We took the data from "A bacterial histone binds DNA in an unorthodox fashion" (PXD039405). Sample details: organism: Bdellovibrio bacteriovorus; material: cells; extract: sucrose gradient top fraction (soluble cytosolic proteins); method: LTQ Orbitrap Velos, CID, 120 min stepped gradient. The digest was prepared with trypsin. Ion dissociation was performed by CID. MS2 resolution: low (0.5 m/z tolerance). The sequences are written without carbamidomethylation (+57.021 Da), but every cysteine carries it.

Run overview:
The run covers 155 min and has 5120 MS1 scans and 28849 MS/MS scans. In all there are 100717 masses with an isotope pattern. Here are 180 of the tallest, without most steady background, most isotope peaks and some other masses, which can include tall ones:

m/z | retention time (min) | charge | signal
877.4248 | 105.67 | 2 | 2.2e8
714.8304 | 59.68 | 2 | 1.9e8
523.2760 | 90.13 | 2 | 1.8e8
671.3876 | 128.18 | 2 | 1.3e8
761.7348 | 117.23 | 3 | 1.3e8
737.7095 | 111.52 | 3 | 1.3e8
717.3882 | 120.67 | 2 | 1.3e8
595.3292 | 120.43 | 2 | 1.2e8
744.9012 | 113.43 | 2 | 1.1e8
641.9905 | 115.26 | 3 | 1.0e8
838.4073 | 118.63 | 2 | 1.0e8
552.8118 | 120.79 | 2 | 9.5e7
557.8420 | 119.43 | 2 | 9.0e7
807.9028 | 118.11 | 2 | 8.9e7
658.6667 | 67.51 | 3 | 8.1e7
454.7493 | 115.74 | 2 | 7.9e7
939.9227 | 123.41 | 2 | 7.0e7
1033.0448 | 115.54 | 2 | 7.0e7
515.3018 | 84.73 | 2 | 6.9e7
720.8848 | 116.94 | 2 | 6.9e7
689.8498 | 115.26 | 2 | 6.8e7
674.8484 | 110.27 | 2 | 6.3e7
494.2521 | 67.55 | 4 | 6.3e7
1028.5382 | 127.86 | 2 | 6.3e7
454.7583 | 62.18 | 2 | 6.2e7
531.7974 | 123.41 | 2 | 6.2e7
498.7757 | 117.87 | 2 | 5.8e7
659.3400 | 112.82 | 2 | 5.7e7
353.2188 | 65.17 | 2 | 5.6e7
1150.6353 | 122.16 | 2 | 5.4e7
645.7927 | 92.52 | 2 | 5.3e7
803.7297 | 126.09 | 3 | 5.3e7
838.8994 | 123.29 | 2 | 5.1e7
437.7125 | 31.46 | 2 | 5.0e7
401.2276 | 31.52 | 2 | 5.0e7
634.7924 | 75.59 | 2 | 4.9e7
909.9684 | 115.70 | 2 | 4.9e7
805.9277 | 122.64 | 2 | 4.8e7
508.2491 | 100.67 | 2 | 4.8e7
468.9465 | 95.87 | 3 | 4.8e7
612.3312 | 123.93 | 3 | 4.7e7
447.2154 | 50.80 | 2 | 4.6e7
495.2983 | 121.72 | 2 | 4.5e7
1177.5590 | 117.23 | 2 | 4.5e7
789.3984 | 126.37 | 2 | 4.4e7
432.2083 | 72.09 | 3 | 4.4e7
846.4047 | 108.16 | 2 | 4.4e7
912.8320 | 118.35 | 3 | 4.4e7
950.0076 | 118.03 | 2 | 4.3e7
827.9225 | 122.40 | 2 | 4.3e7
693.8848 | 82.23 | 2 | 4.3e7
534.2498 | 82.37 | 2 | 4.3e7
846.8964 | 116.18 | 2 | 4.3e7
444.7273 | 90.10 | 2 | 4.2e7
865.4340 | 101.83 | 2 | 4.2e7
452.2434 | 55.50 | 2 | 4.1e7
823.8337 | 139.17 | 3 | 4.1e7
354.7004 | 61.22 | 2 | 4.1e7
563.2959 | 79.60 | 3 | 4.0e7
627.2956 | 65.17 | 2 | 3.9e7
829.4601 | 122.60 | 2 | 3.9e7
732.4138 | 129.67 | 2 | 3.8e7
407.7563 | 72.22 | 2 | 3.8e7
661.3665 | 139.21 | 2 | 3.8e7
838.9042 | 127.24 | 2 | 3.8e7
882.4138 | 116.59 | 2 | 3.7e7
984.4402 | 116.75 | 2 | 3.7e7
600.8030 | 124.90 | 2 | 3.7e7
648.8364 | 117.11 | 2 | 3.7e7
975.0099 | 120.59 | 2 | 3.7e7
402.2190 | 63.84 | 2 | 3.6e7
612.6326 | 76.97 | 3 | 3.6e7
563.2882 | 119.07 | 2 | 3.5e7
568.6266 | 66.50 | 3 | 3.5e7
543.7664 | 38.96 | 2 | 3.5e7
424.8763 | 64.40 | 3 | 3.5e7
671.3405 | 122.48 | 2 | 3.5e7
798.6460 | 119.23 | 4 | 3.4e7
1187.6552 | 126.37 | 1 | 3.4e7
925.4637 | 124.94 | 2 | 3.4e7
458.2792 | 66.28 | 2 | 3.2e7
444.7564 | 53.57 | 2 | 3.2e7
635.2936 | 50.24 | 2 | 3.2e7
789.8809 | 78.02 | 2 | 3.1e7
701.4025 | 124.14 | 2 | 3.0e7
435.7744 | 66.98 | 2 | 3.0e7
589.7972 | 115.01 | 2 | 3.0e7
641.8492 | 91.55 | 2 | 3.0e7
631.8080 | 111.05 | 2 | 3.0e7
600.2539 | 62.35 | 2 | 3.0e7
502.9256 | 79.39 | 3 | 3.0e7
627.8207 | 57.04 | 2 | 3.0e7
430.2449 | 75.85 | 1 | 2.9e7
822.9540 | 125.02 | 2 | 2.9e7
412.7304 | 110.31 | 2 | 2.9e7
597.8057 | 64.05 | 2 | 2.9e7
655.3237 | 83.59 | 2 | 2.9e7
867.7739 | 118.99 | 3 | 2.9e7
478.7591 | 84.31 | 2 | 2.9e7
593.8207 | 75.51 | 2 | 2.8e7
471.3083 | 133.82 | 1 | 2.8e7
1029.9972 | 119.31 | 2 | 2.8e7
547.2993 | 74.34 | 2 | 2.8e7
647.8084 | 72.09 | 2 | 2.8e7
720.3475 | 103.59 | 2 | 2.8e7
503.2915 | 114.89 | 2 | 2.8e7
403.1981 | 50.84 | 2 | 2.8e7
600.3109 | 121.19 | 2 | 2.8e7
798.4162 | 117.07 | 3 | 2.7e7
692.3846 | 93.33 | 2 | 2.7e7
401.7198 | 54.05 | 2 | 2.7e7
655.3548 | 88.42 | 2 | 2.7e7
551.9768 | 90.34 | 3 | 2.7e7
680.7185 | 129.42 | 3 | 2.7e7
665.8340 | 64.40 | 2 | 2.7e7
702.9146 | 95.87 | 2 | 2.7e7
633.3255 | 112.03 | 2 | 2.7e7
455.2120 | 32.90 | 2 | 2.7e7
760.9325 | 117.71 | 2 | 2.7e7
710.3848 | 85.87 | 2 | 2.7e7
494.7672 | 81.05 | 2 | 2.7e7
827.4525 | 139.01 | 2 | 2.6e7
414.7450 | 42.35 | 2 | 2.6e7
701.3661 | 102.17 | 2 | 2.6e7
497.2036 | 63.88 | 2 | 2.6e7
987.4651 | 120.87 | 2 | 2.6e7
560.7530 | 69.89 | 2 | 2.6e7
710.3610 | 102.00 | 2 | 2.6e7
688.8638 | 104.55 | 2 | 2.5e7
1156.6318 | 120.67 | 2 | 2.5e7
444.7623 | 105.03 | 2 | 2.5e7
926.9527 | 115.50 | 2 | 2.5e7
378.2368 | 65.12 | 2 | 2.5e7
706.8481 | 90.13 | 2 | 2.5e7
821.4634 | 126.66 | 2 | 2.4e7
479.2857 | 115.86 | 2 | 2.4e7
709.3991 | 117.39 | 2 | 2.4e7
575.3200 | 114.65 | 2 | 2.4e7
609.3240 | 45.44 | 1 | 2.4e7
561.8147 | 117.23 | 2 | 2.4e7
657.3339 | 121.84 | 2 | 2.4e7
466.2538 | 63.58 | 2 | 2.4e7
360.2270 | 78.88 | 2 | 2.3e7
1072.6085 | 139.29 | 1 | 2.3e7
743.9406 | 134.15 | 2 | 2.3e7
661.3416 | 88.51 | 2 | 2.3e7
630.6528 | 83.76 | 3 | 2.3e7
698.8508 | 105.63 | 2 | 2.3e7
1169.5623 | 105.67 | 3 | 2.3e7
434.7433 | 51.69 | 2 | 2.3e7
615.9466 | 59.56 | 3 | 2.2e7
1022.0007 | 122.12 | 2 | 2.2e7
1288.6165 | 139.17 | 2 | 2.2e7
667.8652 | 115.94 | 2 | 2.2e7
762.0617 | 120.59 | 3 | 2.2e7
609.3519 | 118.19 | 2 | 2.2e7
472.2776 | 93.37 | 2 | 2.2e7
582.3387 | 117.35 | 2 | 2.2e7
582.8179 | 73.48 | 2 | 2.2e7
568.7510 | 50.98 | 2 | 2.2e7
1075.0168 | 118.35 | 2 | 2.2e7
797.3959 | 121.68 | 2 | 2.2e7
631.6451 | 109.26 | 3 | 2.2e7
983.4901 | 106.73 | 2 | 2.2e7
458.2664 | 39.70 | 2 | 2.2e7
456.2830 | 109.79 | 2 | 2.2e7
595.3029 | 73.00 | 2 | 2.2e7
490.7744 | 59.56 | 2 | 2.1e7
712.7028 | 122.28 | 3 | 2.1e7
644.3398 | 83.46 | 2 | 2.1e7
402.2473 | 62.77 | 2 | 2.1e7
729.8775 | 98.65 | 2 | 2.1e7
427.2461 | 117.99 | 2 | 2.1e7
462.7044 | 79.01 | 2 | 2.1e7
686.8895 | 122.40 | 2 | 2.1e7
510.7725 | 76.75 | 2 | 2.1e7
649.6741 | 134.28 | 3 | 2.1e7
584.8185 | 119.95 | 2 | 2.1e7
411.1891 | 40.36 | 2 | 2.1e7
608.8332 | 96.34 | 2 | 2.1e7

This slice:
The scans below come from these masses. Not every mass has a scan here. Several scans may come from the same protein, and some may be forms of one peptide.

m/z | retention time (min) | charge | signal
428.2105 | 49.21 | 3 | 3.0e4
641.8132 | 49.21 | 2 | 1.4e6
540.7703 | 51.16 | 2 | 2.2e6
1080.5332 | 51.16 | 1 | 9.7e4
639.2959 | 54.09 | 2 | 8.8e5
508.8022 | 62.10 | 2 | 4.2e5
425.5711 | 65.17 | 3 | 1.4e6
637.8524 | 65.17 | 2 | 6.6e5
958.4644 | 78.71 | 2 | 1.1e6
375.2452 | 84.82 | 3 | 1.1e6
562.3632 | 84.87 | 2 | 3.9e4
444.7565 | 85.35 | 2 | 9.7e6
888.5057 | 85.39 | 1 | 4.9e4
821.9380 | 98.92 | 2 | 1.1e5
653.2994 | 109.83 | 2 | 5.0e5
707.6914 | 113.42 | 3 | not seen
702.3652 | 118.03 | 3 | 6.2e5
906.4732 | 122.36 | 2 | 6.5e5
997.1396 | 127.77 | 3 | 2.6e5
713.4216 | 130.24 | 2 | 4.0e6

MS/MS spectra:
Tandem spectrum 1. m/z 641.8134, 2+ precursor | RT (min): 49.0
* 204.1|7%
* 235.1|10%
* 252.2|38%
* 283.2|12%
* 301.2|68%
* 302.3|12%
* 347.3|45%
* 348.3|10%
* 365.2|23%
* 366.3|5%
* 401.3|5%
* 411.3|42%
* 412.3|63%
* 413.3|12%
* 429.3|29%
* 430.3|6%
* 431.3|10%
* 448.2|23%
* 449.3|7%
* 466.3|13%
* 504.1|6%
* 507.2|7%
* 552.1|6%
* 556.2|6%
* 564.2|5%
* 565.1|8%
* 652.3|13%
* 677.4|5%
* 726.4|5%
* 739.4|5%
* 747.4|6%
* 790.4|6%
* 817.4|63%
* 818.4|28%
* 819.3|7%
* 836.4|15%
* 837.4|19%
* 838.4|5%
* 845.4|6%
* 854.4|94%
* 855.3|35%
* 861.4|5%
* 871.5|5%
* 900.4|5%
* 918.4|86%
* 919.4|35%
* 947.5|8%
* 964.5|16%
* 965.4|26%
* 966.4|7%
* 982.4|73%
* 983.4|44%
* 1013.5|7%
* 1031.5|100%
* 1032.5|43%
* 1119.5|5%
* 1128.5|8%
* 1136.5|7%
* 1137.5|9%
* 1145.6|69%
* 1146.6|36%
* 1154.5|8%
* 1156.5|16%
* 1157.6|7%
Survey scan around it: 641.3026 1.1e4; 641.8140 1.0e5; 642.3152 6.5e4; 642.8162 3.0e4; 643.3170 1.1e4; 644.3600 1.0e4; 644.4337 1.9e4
Fragment annotation:
1031.5: y9
854.4: b7
918.4: y8
982.4: b8
1145.6: y10
301.2: y3
817.4: y7
347.3: b3-H2O
983.4: b8 M+1
1032.5: y9 M+1
411.3: y4-H2O
252.2: b2
1146.6: y10 M+1
919.4: y8 M+1
855.3: b7 M+1
429.3: y4
818.4: y7 M+1
965.4: b8-NH3
365.2: b3
448.2: b4-H2O
837.4: b7-NH3
964.5: b8-H2O
836.4: b7-H2O
652.3: b5
466.3: b4
283.2: y3-H2O
235.1: b2-NH3
1128.5: y10-NH3
1013.5: y9-H2O
1136.5: b10
204.1: y2
966.4: b8-NH3 M+1
430.3: y4 M+1
366.3: b3 M+1
838.4: b7-NH3 M+1
739.4: b6
1119.5: b10-NH3
900.4: y8-H2O
Candidates, best first:
* HNLTWSDQPGK	0.99
Source protein: Putative solute-binding periplasmic protein of ABC transport (ssuA, Q6MJM3)

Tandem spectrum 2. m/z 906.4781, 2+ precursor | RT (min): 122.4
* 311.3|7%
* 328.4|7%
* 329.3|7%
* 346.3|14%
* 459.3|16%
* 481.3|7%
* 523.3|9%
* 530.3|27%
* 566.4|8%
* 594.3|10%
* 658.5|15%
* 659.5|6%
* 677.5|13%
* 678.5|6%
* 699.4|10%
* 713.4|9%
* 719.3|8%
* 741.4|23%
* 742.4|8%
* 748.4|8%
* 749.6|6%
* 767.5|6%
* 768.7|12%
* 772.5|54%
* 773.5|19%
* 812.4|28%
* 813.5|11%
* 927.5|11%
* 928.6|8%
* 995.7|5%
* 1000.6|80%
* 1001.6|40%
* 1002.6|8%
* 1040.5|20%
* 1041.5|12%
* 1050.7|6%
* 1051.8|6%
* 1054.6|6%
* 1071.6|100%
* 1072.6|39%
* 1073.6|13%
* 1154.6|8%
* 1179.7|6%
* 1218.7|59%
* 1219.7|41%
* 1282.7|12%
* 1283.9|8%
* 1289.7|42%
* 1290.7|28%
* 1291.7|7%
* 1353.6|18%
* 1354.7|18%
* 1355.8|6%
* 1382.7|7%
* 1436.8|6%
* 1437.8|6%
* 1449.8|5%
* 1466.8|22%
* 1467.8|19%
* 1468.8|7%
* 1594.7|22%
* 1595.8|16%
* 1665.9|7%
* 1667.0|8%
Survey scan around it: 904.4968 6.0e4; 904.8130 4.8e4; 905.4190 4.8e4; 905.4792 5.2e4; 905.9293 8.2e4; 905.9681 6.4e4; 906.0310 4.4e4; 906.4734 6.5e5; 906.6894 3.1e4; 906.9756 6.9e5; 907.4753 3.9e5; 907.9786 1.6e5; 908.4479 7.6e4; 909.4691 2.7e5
Fragment annotation:
1071.6: y10
1000.6: y9
1218.7: y11
772.5: y7
1289.7: y12
1219.7: y11 M+1
1001.6: y9 M+1
1072.6: y10 M+1
812.4: b7
1290.7: y12 M+1
530.3: y5
741.4: b6
1594.7: b14
1466.8: b13
1040.5: b9
773.5: y7 M+1
1467.8: b13 M+1
1354.7: b12 M+1
1353.6: b12
459.3: y4
1595.8: b14 M+1
658.5: y6
346.3: y3
1282.7: b11
1041.5: b9 M+1
927.5: b8
813.5: b7 M+1
594.3: b5
523.3: b4
713.4: a6
566.4: a5
1667.0: b15 M+1
742.4: b6 M+1
1154.6: b10
928.6: b8 M+1
1283.9: b11 M+1
329.3: y3-NH3
1665.9: b15
328.4: y3-H2O
1054.6: y10-NH3
1436.8: y13
1437.8: y13 M+1
659.5: y6 M+1
1449.8: b13-NH3
Candidates, best first:
* IVYM(ox)AFADLNQALQAK	0.99
Source protein: Putative solute-binding periplasmic protein of ABC transport (ssuA, Q6MJM3)

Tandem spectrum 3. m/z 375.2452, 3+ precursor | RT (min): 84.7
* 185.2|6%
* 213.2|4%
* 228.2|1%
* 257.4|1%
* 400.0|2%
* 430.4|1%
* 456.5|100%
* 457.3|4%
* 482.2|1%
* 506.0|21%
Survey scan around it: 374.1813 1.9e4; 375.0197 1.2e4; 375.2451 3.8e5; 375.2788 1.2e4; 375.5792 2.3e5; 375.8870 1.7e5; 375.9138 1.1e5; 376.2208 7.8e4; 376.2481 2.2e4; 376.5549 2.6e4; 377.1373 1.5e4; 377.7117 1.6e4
Fragment annotation:
456.5: y8^2
506.0: y9^2
185.2: a2
213.2: b2
Candidates, best first:
* IVIRPDLGIK	0.99
Source protein: Putative solute-binding periplasmic protein of ABC transport (ssuA, Q6MJM3)

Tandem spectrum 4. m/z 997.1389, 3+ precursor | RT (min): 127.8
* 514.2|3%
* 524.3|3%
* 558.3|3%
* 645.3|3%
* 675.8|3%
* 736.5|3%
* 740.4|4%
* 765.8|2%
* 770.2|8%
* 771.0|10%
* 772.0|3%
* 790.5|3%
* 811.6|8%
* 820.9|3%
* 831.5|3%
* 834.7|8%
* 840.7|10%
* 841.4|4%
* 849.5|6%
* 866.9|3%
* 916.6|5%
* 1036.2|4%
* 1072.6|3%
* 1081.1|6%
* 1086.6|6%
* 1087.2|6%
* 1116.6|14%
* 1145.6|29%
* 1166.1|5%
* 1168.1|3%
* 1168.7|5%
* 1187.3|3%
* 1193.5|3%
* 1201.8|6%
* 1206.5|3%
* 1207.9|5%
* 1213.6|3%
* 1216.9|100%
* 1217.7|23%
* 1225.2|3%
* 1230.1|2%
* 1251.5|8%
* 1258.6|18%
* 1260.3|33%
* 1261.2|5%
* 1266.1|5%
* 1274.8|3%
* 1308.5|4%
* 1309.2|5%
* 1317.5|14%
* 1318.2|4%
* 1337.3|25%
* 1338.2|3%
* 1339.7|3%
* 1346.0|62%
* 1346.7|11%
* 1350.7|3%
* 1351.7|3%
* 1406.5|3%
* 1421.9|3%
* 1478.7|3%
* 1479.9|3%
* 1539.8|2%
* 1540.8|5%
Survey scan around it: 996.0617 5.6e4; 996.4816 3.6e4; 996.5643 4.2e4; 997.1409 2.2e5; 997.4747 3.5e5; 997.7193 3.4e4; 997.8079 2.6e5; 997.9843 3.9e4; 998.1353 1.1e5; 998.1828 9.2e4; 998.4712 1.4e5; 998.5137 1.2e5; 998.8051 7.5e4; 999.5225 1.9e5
Fragment annotation:
1216.9: y20^2
1346.0: y23^2
1260.3: y21^2
1116.6: b20-H2O^2
1317.5: y22^2
840.7: y14^2 or y21^3
811.6: b15-H2O^2 or y20^3
1251.5: y21-H2O^2 or y21-NH3^2
1086.6: y18^2
1036.2: y17^2
1168.1: y19^2
558.3: b6
1350.7: y11
1213.6: y10
1479.9: y12
1351.7: y11 M+1
524.3: y4
Candidates, best first:
* DAIGNSPYTYDLTVEHMQITTDFMVK	0.99
Source protein: Putative solute-binding periplasmic protein of ABC transport (ssuA, Q6MJM3)

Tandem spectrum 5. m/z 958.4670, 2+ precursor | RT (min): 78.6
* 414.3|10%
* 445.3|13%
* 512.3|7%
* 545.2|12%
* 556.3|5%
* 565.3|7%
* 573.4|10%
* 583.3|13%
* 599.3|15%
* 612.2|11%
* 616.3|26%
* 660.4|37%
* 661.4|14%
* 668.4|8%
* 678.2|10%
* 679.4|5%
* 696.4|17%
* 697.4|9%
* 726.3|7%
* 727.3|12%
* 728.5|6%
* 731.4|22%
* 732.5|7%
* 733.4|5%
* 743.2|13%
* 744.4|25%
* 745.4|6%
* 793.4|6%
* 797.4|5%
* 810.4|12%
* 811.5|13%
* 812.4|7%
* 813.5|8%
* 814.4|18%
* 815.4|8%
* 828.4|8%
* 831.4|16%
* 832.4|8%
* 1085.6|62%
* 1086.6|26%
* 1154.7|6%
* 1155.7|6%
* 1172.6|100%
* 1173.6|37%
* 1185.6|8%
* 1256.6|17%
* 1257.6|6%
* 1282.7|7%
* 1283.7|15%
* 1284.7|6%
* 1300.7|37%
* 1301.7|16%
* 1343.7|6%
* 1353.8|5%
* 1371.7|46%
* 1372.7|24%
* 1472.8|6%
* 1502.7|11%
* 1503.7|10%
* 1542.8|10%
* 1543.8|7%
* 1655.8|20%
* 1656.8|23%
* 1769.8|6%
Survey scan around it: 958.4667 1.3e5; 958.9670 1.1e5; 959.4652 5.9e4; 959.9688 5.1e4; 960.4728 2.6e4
Fragment annotation:
1172.6: y11
1085.6: y10
1371.7: y13
660.4: y6
1173.6: y11 M+1
1300.7: y12
616.3: b6
1086.6: y10 M+1
744.4: b7
1372.7: y13 M+1
1656.8: b16 M+1
731.4: y7
1655.8: b16
814.4: b8-NH3
1256.6: b12
1301.7: y12 M+1
831.4: b8
599.3: b6-NH3
1283.7: y12-NH3
661.4: y6 M+1
445.3: y4
545.2: b5
727.3: b7-NH3
1502.7: y14
414.3: b4
1542.8: b15
573.4: y5
1503.7: y14 M+1
1185.6: b11
832.4: b8 M+1
813.5: b8-H2O
815.4: b8-NH3 M+1
732.5: y7 M+1
1543.8: b15 M+1
726.3: b7-H2O
1282.7: y12-H2O
1257.6: b12 M+1
1343.7: b13
1155.7: y11-NH3
1769.8: b17
1154.7: y11-H2O
1284.7: y12-NH3 M+1
728.5: b7-NH3 M+1
745.4: b7 M+1
1353.8: y13-H2O
556.3: y5-NH3
Candidates, best first:
* NIDAMAQSEPQASQAINK	0.90
* NIDAMAQSPEQASQAINK	0.05
The order of two neighbouring residues is in doubt.
Source protein: Putative solute-binding periplasmic protein of ABC transport (ssuA, Q6MJM3)

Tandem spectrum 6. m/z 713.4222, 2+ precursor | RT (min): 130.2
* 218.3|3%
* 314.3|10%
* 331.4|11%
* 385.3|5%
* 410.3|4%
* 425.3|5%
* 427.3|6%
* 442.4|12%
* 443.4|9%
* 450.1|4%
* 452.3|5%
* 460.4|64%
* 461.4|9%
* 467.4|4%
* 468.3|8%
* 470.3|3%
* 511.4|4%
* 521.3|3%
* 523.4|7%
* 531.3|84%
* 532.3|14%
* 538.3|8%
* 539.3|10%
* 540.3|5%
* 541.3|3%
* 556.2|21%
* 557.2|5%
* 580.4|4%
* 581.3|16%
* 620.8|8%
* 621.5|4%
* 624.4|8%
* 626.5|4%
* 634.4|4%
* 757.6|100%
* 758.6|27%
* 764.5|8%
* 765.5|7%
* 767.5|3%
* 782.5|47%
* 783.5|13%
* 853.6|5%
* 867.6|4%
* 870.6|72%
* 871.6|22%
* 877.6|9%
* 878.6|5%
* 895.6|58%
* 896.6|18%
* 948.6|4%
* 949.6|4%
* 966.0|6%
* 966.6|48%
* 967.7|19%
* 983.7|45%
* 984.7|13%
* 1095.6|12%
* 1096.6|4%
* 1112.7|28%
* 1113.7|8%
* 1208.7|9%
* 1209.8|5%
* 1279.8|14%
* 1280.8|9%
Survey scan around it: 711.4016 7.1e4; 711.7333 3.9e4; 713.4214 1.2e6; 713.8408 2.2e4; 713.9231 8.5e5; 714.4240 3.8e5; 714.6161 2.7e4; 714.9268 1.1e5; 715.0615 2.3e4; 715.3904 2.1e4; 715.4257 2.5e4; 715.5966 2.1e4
Fragment annotation:
757.6: y7
531.3: y5
870.6: y8
460.4: y4
895.6: b9
966.6: b10
782.5: b8
983.7: y9
1112.7: y10
758.6: y7 M+1
871.6: y8 M+1
556.2: b6
967.7: b10 M+1
896.6: b9 M+1
1279.8: b13
532.3: y5 M+1
783.5: b8 M+1
984.7: y9 M+1
1095.6: b11
442.4: y4-H2O
331.4: y3
539.3: b6-NH3
314.3: y3-NH3 or b4
1208.7: b12
461.4: y4 M+1
1280.8: b13 M+1
877.6: b9-H2O
538.3: b6-H2O
1113.7: y10 M+1
764.5: b8-H2O
620.8: y11^2
557.2: b6 M+1
853.6: y8-NH3
425.3: b5-H2O
1209.8: b12 M+1
540.3: b6-NH3 M+1
1096.6: b11 M+1
948.6: b10-H2O
867.6: a9
626.5: y6-H2O
218.3: y2
Candidates, best first:
* GGAQELLLLAELAK	0.99
Source protein: Putative solute-binding periplasmic protein of ABC transport (ssuA, Q6MJM3)

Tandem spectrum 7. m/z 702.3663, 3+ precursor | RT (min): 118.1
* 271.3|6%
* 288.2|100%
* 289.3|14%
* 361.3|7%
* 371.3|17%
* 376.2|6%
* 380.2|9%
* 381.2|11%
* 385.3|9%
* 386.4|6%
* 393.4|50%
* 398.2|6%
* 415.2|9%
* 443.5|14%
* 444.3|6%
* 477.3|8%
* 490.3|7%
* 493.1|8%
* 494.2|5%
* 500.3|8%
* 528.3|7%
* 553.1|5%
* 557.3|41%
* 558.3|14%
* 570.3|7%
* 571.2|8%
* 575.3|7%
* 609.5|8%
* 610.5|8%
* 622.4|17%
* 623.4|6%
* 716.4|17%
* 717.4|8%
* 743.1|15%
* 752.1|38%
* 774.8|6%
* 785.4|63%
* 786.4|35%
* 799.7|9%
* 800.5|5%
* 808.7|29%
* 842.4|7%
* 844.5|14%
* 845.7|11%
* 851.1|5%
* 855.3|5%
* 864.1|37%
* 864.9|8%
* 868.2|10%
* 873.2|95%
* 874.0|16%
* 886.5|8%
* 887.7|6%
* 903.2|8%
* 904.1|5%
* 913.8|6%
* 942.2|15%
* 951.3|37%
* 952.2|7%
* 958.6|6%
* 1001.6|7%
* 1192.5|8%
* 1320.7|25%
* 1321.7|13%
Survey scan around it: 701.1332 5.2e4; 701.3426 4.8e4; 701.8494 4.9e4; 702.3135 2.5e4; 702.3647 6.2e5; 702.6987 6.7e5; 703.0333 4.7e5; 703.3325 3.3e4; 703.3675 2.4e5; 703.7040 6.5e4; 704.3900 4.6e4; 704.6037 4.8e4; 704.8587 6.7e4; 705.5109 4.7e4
Fragment annotation:
873.2: y15^2
785.4: y7
393.4: y7^2
557.3: y5
752.1: y13^2
951.3: y17^2
864.1: y15-H2O^2
786.4: y7 M+1
808.7: y14^2
1320.7: b12
716.4: b7
371.3: y3
622.4: y11-H2O^2
743.1: y13-H2O^2
942.2: y17-H2O^2
558.3: y5 M+1
844.5: b8
1321.7: b12 M+1
868.2: b16^2
886.5: y8
500.3: y4
717.4: b7 M+1
610.5: b11^2
1001.6: y9
490.3: b5
361.3: b4
575.3: a6
774.8: b14^2
887.7: y8 M+1
Candidates, best first:
* GFGVELLKPYDTPMGEPVR	0.99
Source protein: Putative solute-binding periplasmic protein of ABC transport (ssuA, Q6MJM3)

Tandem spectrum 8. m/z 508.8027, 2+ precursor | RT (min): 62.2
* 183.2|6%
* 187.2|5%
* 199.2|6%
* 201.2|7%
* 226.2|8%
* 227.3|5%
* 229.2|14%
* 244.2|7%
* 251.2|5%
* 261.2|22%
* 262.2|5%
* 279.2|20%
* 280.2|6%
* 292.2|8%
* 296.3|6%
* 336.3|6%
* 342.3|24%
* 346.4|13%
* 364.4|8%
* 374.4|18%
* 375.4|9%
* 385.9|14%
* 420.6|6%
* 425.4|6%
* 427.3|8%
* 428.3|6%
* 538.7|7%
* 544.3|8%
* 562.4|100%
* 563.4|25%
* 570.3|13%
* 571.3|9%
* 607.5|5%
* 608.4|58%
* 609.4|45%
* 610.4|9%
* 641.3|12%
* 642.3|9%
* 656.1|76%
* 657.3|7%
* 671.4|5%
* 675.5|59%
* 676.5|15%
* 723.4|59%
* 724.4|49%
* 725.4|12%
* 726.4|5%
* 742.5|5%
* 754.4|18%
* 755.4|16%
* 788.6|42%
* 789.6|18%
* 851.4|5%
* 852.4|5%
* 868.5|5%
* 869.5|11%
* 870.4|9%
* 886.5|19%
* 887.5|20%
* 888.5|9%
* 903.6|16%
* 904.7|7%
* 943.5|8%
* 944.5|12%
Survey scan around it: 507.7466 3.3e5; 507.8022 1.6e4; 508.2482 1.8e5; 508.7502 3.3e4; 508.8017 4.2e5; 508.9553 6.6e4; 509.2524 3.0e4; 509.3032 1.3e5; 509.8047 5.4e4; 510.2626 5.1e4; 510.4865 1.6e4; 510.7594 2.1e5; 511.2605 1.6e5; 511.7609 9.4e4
Fragment annotation:
562.4: y5
675.5: y6
788.6: y7
563.4: y5 M+1
342.3: b3
789.6: y7 M+1
903.6: y8
676.5: y6 M+1
229.2: b2
346.4: y3
544.3: y5-H2O
201.2: a2
904.7: y8 M+1
742.5: b7
671.4: b6
Candidates, best first:
* LDLLTDAKK	0.95
Source protein: Putative solute-binding periplasmic protein of ABC transport (ssuA, Q6MJM3)

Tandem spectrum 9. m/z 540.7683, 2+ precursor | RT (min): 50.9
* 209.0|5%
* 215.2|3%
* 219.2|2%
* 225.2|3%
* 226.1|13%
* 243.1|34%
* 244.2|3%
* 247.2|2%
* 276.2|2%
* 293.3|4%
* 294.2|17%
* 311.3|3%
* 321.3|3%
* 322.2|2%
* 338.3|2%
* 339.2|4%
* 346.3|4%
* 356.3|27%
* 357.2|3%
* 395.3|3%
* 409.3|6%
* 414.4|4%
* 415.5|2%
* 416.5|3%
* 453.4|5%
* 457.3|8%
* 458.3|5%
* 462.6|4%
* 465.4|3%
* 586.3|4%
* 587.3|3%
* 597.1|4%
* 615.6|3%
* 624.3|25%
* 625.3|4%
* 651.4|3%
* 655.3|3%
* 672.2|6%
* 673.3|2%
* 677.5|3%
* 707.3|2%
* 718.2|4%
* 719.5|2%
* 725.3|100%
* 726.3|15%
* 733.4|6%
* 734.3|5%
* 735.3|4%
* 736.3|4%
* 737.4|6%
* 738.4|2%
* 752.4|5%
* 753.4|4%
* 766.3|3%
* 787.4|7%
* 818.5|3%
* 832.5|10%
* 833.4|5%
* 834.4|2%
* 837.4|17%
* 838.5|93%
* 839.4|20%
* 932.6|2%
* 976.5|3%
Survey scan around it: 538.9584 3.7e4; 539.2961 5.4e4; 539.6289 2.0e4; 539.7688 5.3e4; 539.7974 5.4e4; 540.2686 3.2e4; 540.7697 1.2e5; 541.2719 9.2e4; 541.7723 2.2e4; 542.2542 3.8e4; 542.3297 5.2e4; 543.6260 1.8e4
Fragment annotation:
725.3: y6
838.5: y7
243.1: b2
356.3: b3
624.3: y5
839.4: y7 M+1
294.2: y2
726.3: y6 M+1
226.1: b2-NH3
457.3: b4
787.4: b7
409.3: y3
339.2: b3-NH3
625.3: y5 M+1
215.2: a2
225.2: b2-H2O
655.3: b6-NH3
357.2: b3 M+1
276.2: y2-H2O
707.3: y6-H2O
338.3: b3-H2O
Candidates, best first:
* NQITSQDFK	0.99
Source protein: Putative solute-binding periplasmic protein of ABC transport (ssuA, Q6MJM3)

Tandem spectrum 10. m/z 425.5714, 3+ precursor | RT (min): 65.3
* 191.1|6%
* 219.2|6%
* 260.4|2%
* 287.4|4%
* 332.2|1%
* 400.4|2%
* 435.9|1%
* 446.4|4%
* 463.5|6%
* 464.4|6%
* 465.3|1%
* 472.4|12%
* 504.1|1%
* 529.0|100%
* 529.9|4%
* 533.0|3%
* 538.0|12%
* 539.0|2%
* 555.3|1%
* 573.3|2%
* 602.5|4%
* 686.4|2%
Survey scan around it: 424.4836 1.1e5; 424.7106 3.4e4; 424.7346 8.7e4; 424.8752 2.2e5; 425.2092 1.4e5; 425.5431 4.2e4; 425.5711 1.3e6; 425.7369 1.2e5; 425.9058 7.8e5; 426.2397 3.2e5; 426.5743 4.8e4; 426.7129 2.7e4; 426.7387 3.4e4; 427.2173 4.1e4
Fragment annotation:
529.0: y9^2
472.4: y8^2
191.1: a2
463.5: y8-H2O^2
219.2: b2
602.5: y10^2
Candidates, best first:
* AFIEKPELAEK	0.99
Source protein: Putative solute-binding periplasmic protein of ABC transport (ssuA, Q6MJM3)

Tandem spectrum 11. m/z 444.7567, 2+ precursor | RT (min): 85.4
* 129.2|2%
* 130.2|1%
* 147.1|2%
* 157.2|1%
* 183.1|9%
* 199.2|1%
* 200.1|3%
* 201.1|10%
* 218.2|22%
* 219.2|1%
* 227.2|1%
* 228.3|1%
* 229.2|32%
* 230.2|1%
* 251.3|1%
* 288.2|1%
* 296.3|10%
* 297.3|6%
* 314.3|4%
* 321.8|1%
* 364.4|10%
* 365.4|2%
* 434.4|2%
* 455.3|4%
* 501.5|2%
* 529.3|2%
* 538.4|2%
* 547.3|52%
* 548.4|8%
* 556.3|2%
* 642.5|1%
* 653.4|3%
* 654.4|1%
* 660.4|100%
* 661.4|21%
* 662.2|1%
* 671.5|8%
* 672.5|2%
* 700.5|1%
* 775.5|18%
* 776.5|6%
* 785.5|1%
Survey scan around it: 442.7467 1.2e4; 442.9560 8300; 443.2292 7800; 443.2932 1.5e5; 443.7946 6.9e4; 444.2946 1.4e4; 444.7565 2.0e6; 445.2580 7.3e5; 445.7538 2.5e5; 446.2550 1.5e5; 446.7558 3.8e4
Compared with scan 8, the neutral mass is about 128.09 Da lighter. Shared peaks include scan 8's b2 and b6. Moved by the same mass: scan 8's y3 to 218.2 (y2 here), y6 to 547.3 (y5 here), y7 to 660.4 (y6 here), y8 to 775.5 (y7 here).
Fragment annotation:
660.4: y6
547.3: y5
229.2: b2
218.2: y2
661.4: y6 M+1
775.5: y7
201.1: a2 or y2-NH3
671.5: b6
548.4: y5 M+1
776.5: y7 M+1
455.3: b4
314.3: a3
653.4: b6-H2O
200.1: y2-H2O
129.2: y1-H2O
538.4: b5-H2O
672.5: b6 M+1
147.1: y1
654.4: b6-H2O M+1
Candidates, best first:
* LDLLTDAK	0.99
Source protein: Putative solute-binding periplasmic protein of ABC transport (ssuA, Q6MJM3)

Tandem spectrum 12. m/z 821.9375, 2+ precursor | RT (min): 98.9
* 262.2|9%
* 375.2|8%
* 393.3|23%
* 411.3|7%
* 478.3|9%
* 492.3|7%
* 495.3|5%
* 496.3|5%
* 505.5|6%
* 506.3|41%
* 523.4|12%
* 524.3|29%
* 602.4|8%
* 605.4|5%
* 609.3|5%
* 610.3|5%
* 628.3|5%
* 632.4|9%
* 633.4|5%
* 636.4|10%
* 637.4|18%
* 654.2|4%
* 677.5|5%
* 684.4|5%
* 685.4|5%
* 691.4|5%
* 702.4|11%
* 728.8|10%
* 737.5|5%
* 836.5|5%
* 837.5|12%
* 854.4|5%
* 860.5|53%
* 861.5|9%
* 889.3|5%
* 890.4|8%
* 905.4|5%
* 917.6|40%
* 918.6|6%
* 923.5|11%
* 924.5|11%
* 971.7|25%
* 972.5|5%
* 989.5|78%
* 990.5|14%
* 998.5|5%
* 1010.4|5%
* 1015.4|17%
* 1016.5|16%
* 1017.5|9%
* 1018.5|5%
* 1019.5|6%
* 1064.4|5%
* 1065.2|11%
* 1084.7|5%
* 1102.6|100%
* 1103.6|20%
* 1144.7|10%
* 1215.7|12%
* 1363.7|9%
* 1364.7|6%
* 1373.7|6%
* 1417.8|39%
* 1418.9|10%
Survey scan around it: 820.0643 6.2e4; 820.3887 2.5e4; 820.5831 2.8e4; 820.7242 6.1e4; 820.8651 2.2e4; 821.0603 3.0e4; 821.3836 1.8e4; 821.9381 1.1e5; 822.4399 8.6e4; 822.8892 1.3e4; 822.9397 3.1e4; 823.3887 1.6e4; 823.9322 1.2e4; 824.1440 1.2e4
Fragment annotation:
1102.6: y10
989.5: y9
860.5: y8
1417.8: y13
524.3: b5-NH3
1103.6: y10 M+1
637.4: b6-NH3
990.5: y9 M+1
1215.7: y11
837.5: b8-NH3
523.4: b5-H2O
923.5: b9-H2O
702.4: y6
636.4: b6-H2O
1418.9: y13 M+1
1363.7: b13-H2O
262.2: y2
861.5: y8 M+1
411.3: b4-NH3
492.3: y4
854.4: b8
836.5: b8-H2O
1084.7: y10-H2O
495.3: y9^2
685.4: y6-NH3
605.4: y5
684.4: y6-H2O
Candidates, best first:
* QPTTIIEASPLTESR	0.99
Source protein: Outer membrane protein beta-barrel domain-containing protein (Bd1542, Q6MMT1)

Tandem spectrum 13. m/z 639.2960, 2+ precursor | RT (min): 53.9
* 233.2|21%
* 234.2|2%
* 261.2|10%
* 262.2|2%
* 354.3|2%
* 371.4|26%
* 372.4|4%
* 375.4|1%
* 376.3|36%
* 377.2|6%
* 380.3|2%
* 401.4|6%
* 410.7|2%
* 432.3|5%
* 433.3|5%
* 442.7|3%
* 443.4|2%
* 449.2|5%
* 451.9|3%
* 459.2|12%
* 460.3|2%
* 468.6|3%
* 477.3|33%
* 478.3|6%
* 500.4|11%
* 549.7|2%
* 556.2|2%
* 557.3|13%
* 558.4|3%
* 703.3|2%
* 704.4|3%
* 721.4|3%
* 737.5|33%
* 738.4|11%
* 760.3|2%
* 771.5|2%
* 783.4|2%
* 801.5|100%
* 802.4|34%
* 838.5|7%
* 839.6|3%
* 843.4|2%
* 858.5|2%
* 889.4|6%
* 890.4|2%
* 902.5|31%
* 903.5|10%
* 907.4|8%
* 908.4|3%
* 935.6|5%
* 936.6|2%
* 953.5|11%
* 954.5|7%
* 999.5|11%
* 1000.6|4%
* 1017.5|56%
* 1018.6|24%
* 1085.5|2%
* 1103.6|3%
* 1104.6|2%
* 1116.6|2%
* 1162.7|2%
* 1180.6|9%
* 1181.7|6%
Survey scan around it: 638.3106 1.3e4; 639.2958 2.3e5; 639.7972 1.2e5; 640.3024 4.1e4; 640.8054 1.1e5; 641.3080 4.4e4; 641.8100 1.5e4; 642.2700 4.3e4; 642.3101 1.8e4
Relative to scan 7, the neutral mass is about 827.50 Da lighter. The peaks in common include that scan's y3, y4 and y5.
Fragment annotation:
801.5: y7
1017.5: y9
376.3: b3
802.4: y7 M+1
477.3: b4
902.5: y8
371.4: y3
1018.6: y9 M+1
233.2: a2
557.3: y5
459.2: b4-H2O
500.4: y4
999.5: y9-H2O
903.5: y8 M+1
261.2: b2
1180.6: y10
907.4: b8
401.4: y7^2
478.3: b4 M+1
889.4: b8-H2O
1181.7: y10 M+1
377.2: b3 M+1
449.2: a4
372.4: y3 M+1
558.4: y5 M+1
704.4: y6
451.9: y8^2
1103.6: b10
721.4: b6
908.4: b8 M+1
760.3: b7-H2O
783.4: y7-H2O
1104.6: b10 M+1
1085.5: b10-H2O
703.3: b6-H2O
460.3: b4-H2O M+1
Candidates, best first:
* PYDTPM(ox)GEPVR	0.99
Source protein: Putative solute-binding periplasmic protein of ABC transport (ssuA, Q6MJM3)

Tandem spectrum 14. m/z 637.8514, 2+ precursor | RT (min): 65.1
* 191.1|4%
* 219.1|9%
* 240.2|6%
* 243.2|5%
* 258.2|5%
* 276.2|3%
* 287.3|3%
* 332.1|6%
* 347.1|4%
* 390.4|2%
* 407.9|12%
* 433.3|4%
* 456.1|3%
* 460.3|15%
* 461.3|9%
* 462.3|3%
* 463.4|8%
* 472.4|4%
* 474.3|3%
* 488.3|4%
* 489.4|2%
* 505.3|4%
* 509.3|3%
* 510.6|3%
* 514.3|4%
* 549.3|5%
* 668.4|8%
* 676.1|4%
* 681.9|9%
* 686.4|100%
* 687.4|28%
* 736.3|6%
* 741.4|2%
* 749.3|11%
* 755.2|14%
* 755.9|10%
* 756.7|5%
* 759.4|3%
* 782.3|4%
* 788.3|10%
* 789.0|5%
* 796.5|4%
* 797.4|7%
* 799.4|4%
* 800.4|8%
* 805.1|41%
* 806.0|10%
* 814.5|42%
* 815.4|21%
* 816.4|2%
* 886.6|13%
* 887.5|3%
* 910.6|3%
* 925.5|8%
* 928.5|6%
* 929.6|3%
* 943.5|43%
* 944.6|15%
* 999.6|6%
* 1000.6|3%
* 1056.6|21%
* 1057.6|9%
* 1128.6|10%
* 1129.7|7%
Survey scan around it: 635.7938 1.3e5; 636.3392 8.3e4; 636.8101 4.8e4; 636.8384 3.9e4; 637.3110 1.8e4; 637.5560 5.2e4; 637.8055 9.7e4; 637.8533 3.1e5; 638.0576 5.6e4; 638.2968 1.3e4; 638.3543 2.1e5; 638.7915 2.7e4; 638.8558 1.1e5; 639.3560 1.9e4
Fragment annotation:
686.4: y6
943.5: y8
814.5: y7
687.4: y6 M+1
815.4: b7
1056.6: y9
460.3: y4
944.6: y8 M+1
407.9: y7^2
1128.6: b10
219.1: b2
1057.6: y9 M+1
461.3: b4
463.4: y8-H2O^2
925.5: y8-H2O
1129.7: b10 M+1
999.6: b9
332.1: b3
928.5: b8
258.2: y2-H2O
472.4: y8^2
433.3: a4
191.1: a2
796.5: y7-H2O
347.1: y3
910.6: b8-H2O
276.2: y2
929.6: b8 M+1
1000.6: b9 M+1
462.3: b4 M+1
816.4: b7 M+1
Candidates, best first:
* AFIEKPELAEK	0.99
Source protein: Putative solute-binding periplasmic protein of ABC transport (ssuA, Q6MJM3)

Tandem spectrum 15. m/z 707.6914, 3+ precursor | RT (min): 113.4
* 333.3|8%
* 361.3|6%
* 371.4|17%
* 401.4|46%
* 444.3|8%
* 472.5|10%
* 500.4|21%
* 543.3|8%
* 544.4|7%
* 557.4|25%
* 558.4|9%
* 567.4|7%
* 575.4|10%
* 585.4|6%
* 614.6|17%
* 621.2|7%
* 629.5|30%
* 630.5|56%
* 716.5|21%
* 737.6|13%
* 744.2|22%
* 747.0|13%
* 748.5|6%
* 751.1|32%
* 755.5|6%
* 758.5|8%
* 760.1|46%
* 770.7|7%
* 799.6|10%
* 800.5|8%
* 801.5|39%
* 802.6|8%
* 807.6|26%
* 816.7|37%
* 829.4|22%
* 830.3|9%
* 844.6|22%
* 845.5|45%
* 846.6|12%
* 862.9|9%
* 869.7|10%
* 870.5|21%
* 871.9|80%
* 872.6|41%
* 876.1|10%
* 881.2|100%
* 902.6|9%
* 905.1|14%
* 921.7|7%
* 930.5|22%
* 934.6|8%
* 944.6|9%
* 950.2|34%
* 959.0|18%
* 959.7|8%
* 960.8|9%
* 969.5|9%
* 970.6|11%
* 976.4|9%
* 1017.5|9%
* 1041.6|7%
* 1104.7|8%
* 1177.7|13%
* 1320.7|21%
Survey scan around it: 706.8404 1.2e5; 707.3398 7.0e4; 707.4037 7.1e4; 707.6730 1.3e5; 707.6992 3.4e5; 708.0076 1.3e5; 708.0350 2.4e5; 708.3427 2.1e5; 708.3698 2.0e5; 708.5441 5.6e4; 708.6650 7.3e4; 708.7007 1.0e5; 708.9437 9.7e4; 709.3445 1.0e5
Against scan 7, this peptide measures about 15.98 Da heavier. Recurring here: that scan's b4, b7, b8, b12, y3, y4 and y5. Moved by the same mass, divided by the ion's charge: scan 7's b16^2 to 876.1, y7 to 801.5, y7^2 to 401.4, y8 to 902.6, y9 to 1017.5.
Fragment annotation:
881.2: y15^2
630.5: y11-H2O^2
760.1: y13^2
401.4: y7^2
801.5: y7
816.7: y14^2
950.2: y17-H2O^2
751.1: y13-H2O^2
807.6: y14-H2O^2
557.4: y5
930.5: y16^2
844.6: b8
716.5: b7
1320.7: b12
500.4: y4
959.0: y17^2
371.4: y3
876.1: b16^2
575.4: a6
1017.5: y9
902.6: y8
558.4: y5 M+1
1104.7: b10
921.7: y16-H2O^2
361.3: b4
585.4: b6-H2O
Candidates, best first:
* GFGVELLKPYDTPM(ox)GEPVR	0.99
Source protein: Putative solute-binding periplasmic protein of ABC transport (ssuA, Q6MJM3)

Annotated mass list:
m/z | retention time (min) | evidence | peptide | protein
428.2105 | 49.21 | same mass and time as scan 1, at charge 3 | HNLTWSDQPGK | ssuA
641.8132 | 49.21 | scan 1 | HNLTWSDQPGK | ssuA
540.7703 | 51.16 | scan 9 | NQITSQDFK | ssuA
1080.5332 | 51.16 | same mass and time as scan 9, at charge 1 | NQITSQDFK | ssuA
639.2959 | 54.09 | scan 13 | PYDTPM(ox)GEPVR | ssuA
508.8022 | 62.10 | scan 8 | LDLLTDAKK | ssuA
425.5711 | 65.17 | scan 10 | AFIEKPELAEK | ssuA
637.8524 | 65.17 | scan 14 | AFIEKPELAEK | ssuA
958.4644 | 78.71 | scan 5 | NIDAMAQSEPQASQAINK | ssuA
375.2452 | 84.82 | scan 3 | IVIRPDLGIK | ssuA
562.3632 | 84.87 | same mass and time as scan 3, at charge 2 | IVIRPDLGIK | ssuA
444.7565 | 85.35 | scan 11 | LDLLTDAK | ssuA
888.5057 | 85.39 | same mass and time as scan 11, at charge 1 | LDLLTDAK | ssuA
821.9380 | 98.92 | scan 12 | QPTTIIEASPLTESR | Outer membrane protein beta-barrel domain-containing protein (Q6MMT1)
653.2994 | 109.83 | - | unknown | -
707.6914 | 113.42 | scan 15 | GFGVELLKPYDTPM(ox)GEPVR | ssuA
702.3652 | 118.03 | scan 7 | GFGVELLKPYDTPMGEPVR | ssuA
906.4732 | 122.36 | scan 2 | IVYM(ox)AFADLNQALQAK | ssuA
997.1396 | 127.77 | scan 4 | DAIGNSPYTYDLTVEHMQITTDFMVK | ssuA
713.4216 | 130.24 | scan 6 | GGAQELLLLAELAK | ssuA

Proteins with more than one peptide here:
- Scans 1, 2, 3, 4, 5, 6, 7, 8, 9, 10, 11, 13, 14 and 15: 12 peptides of Putative solute-binding periplasmic protein of ABC transport (ssuA, Q6MJM3). These scans cover residues 126-135, 150-174, 178-230, 259-269, 278-312 and 330-338 of its 343 residues.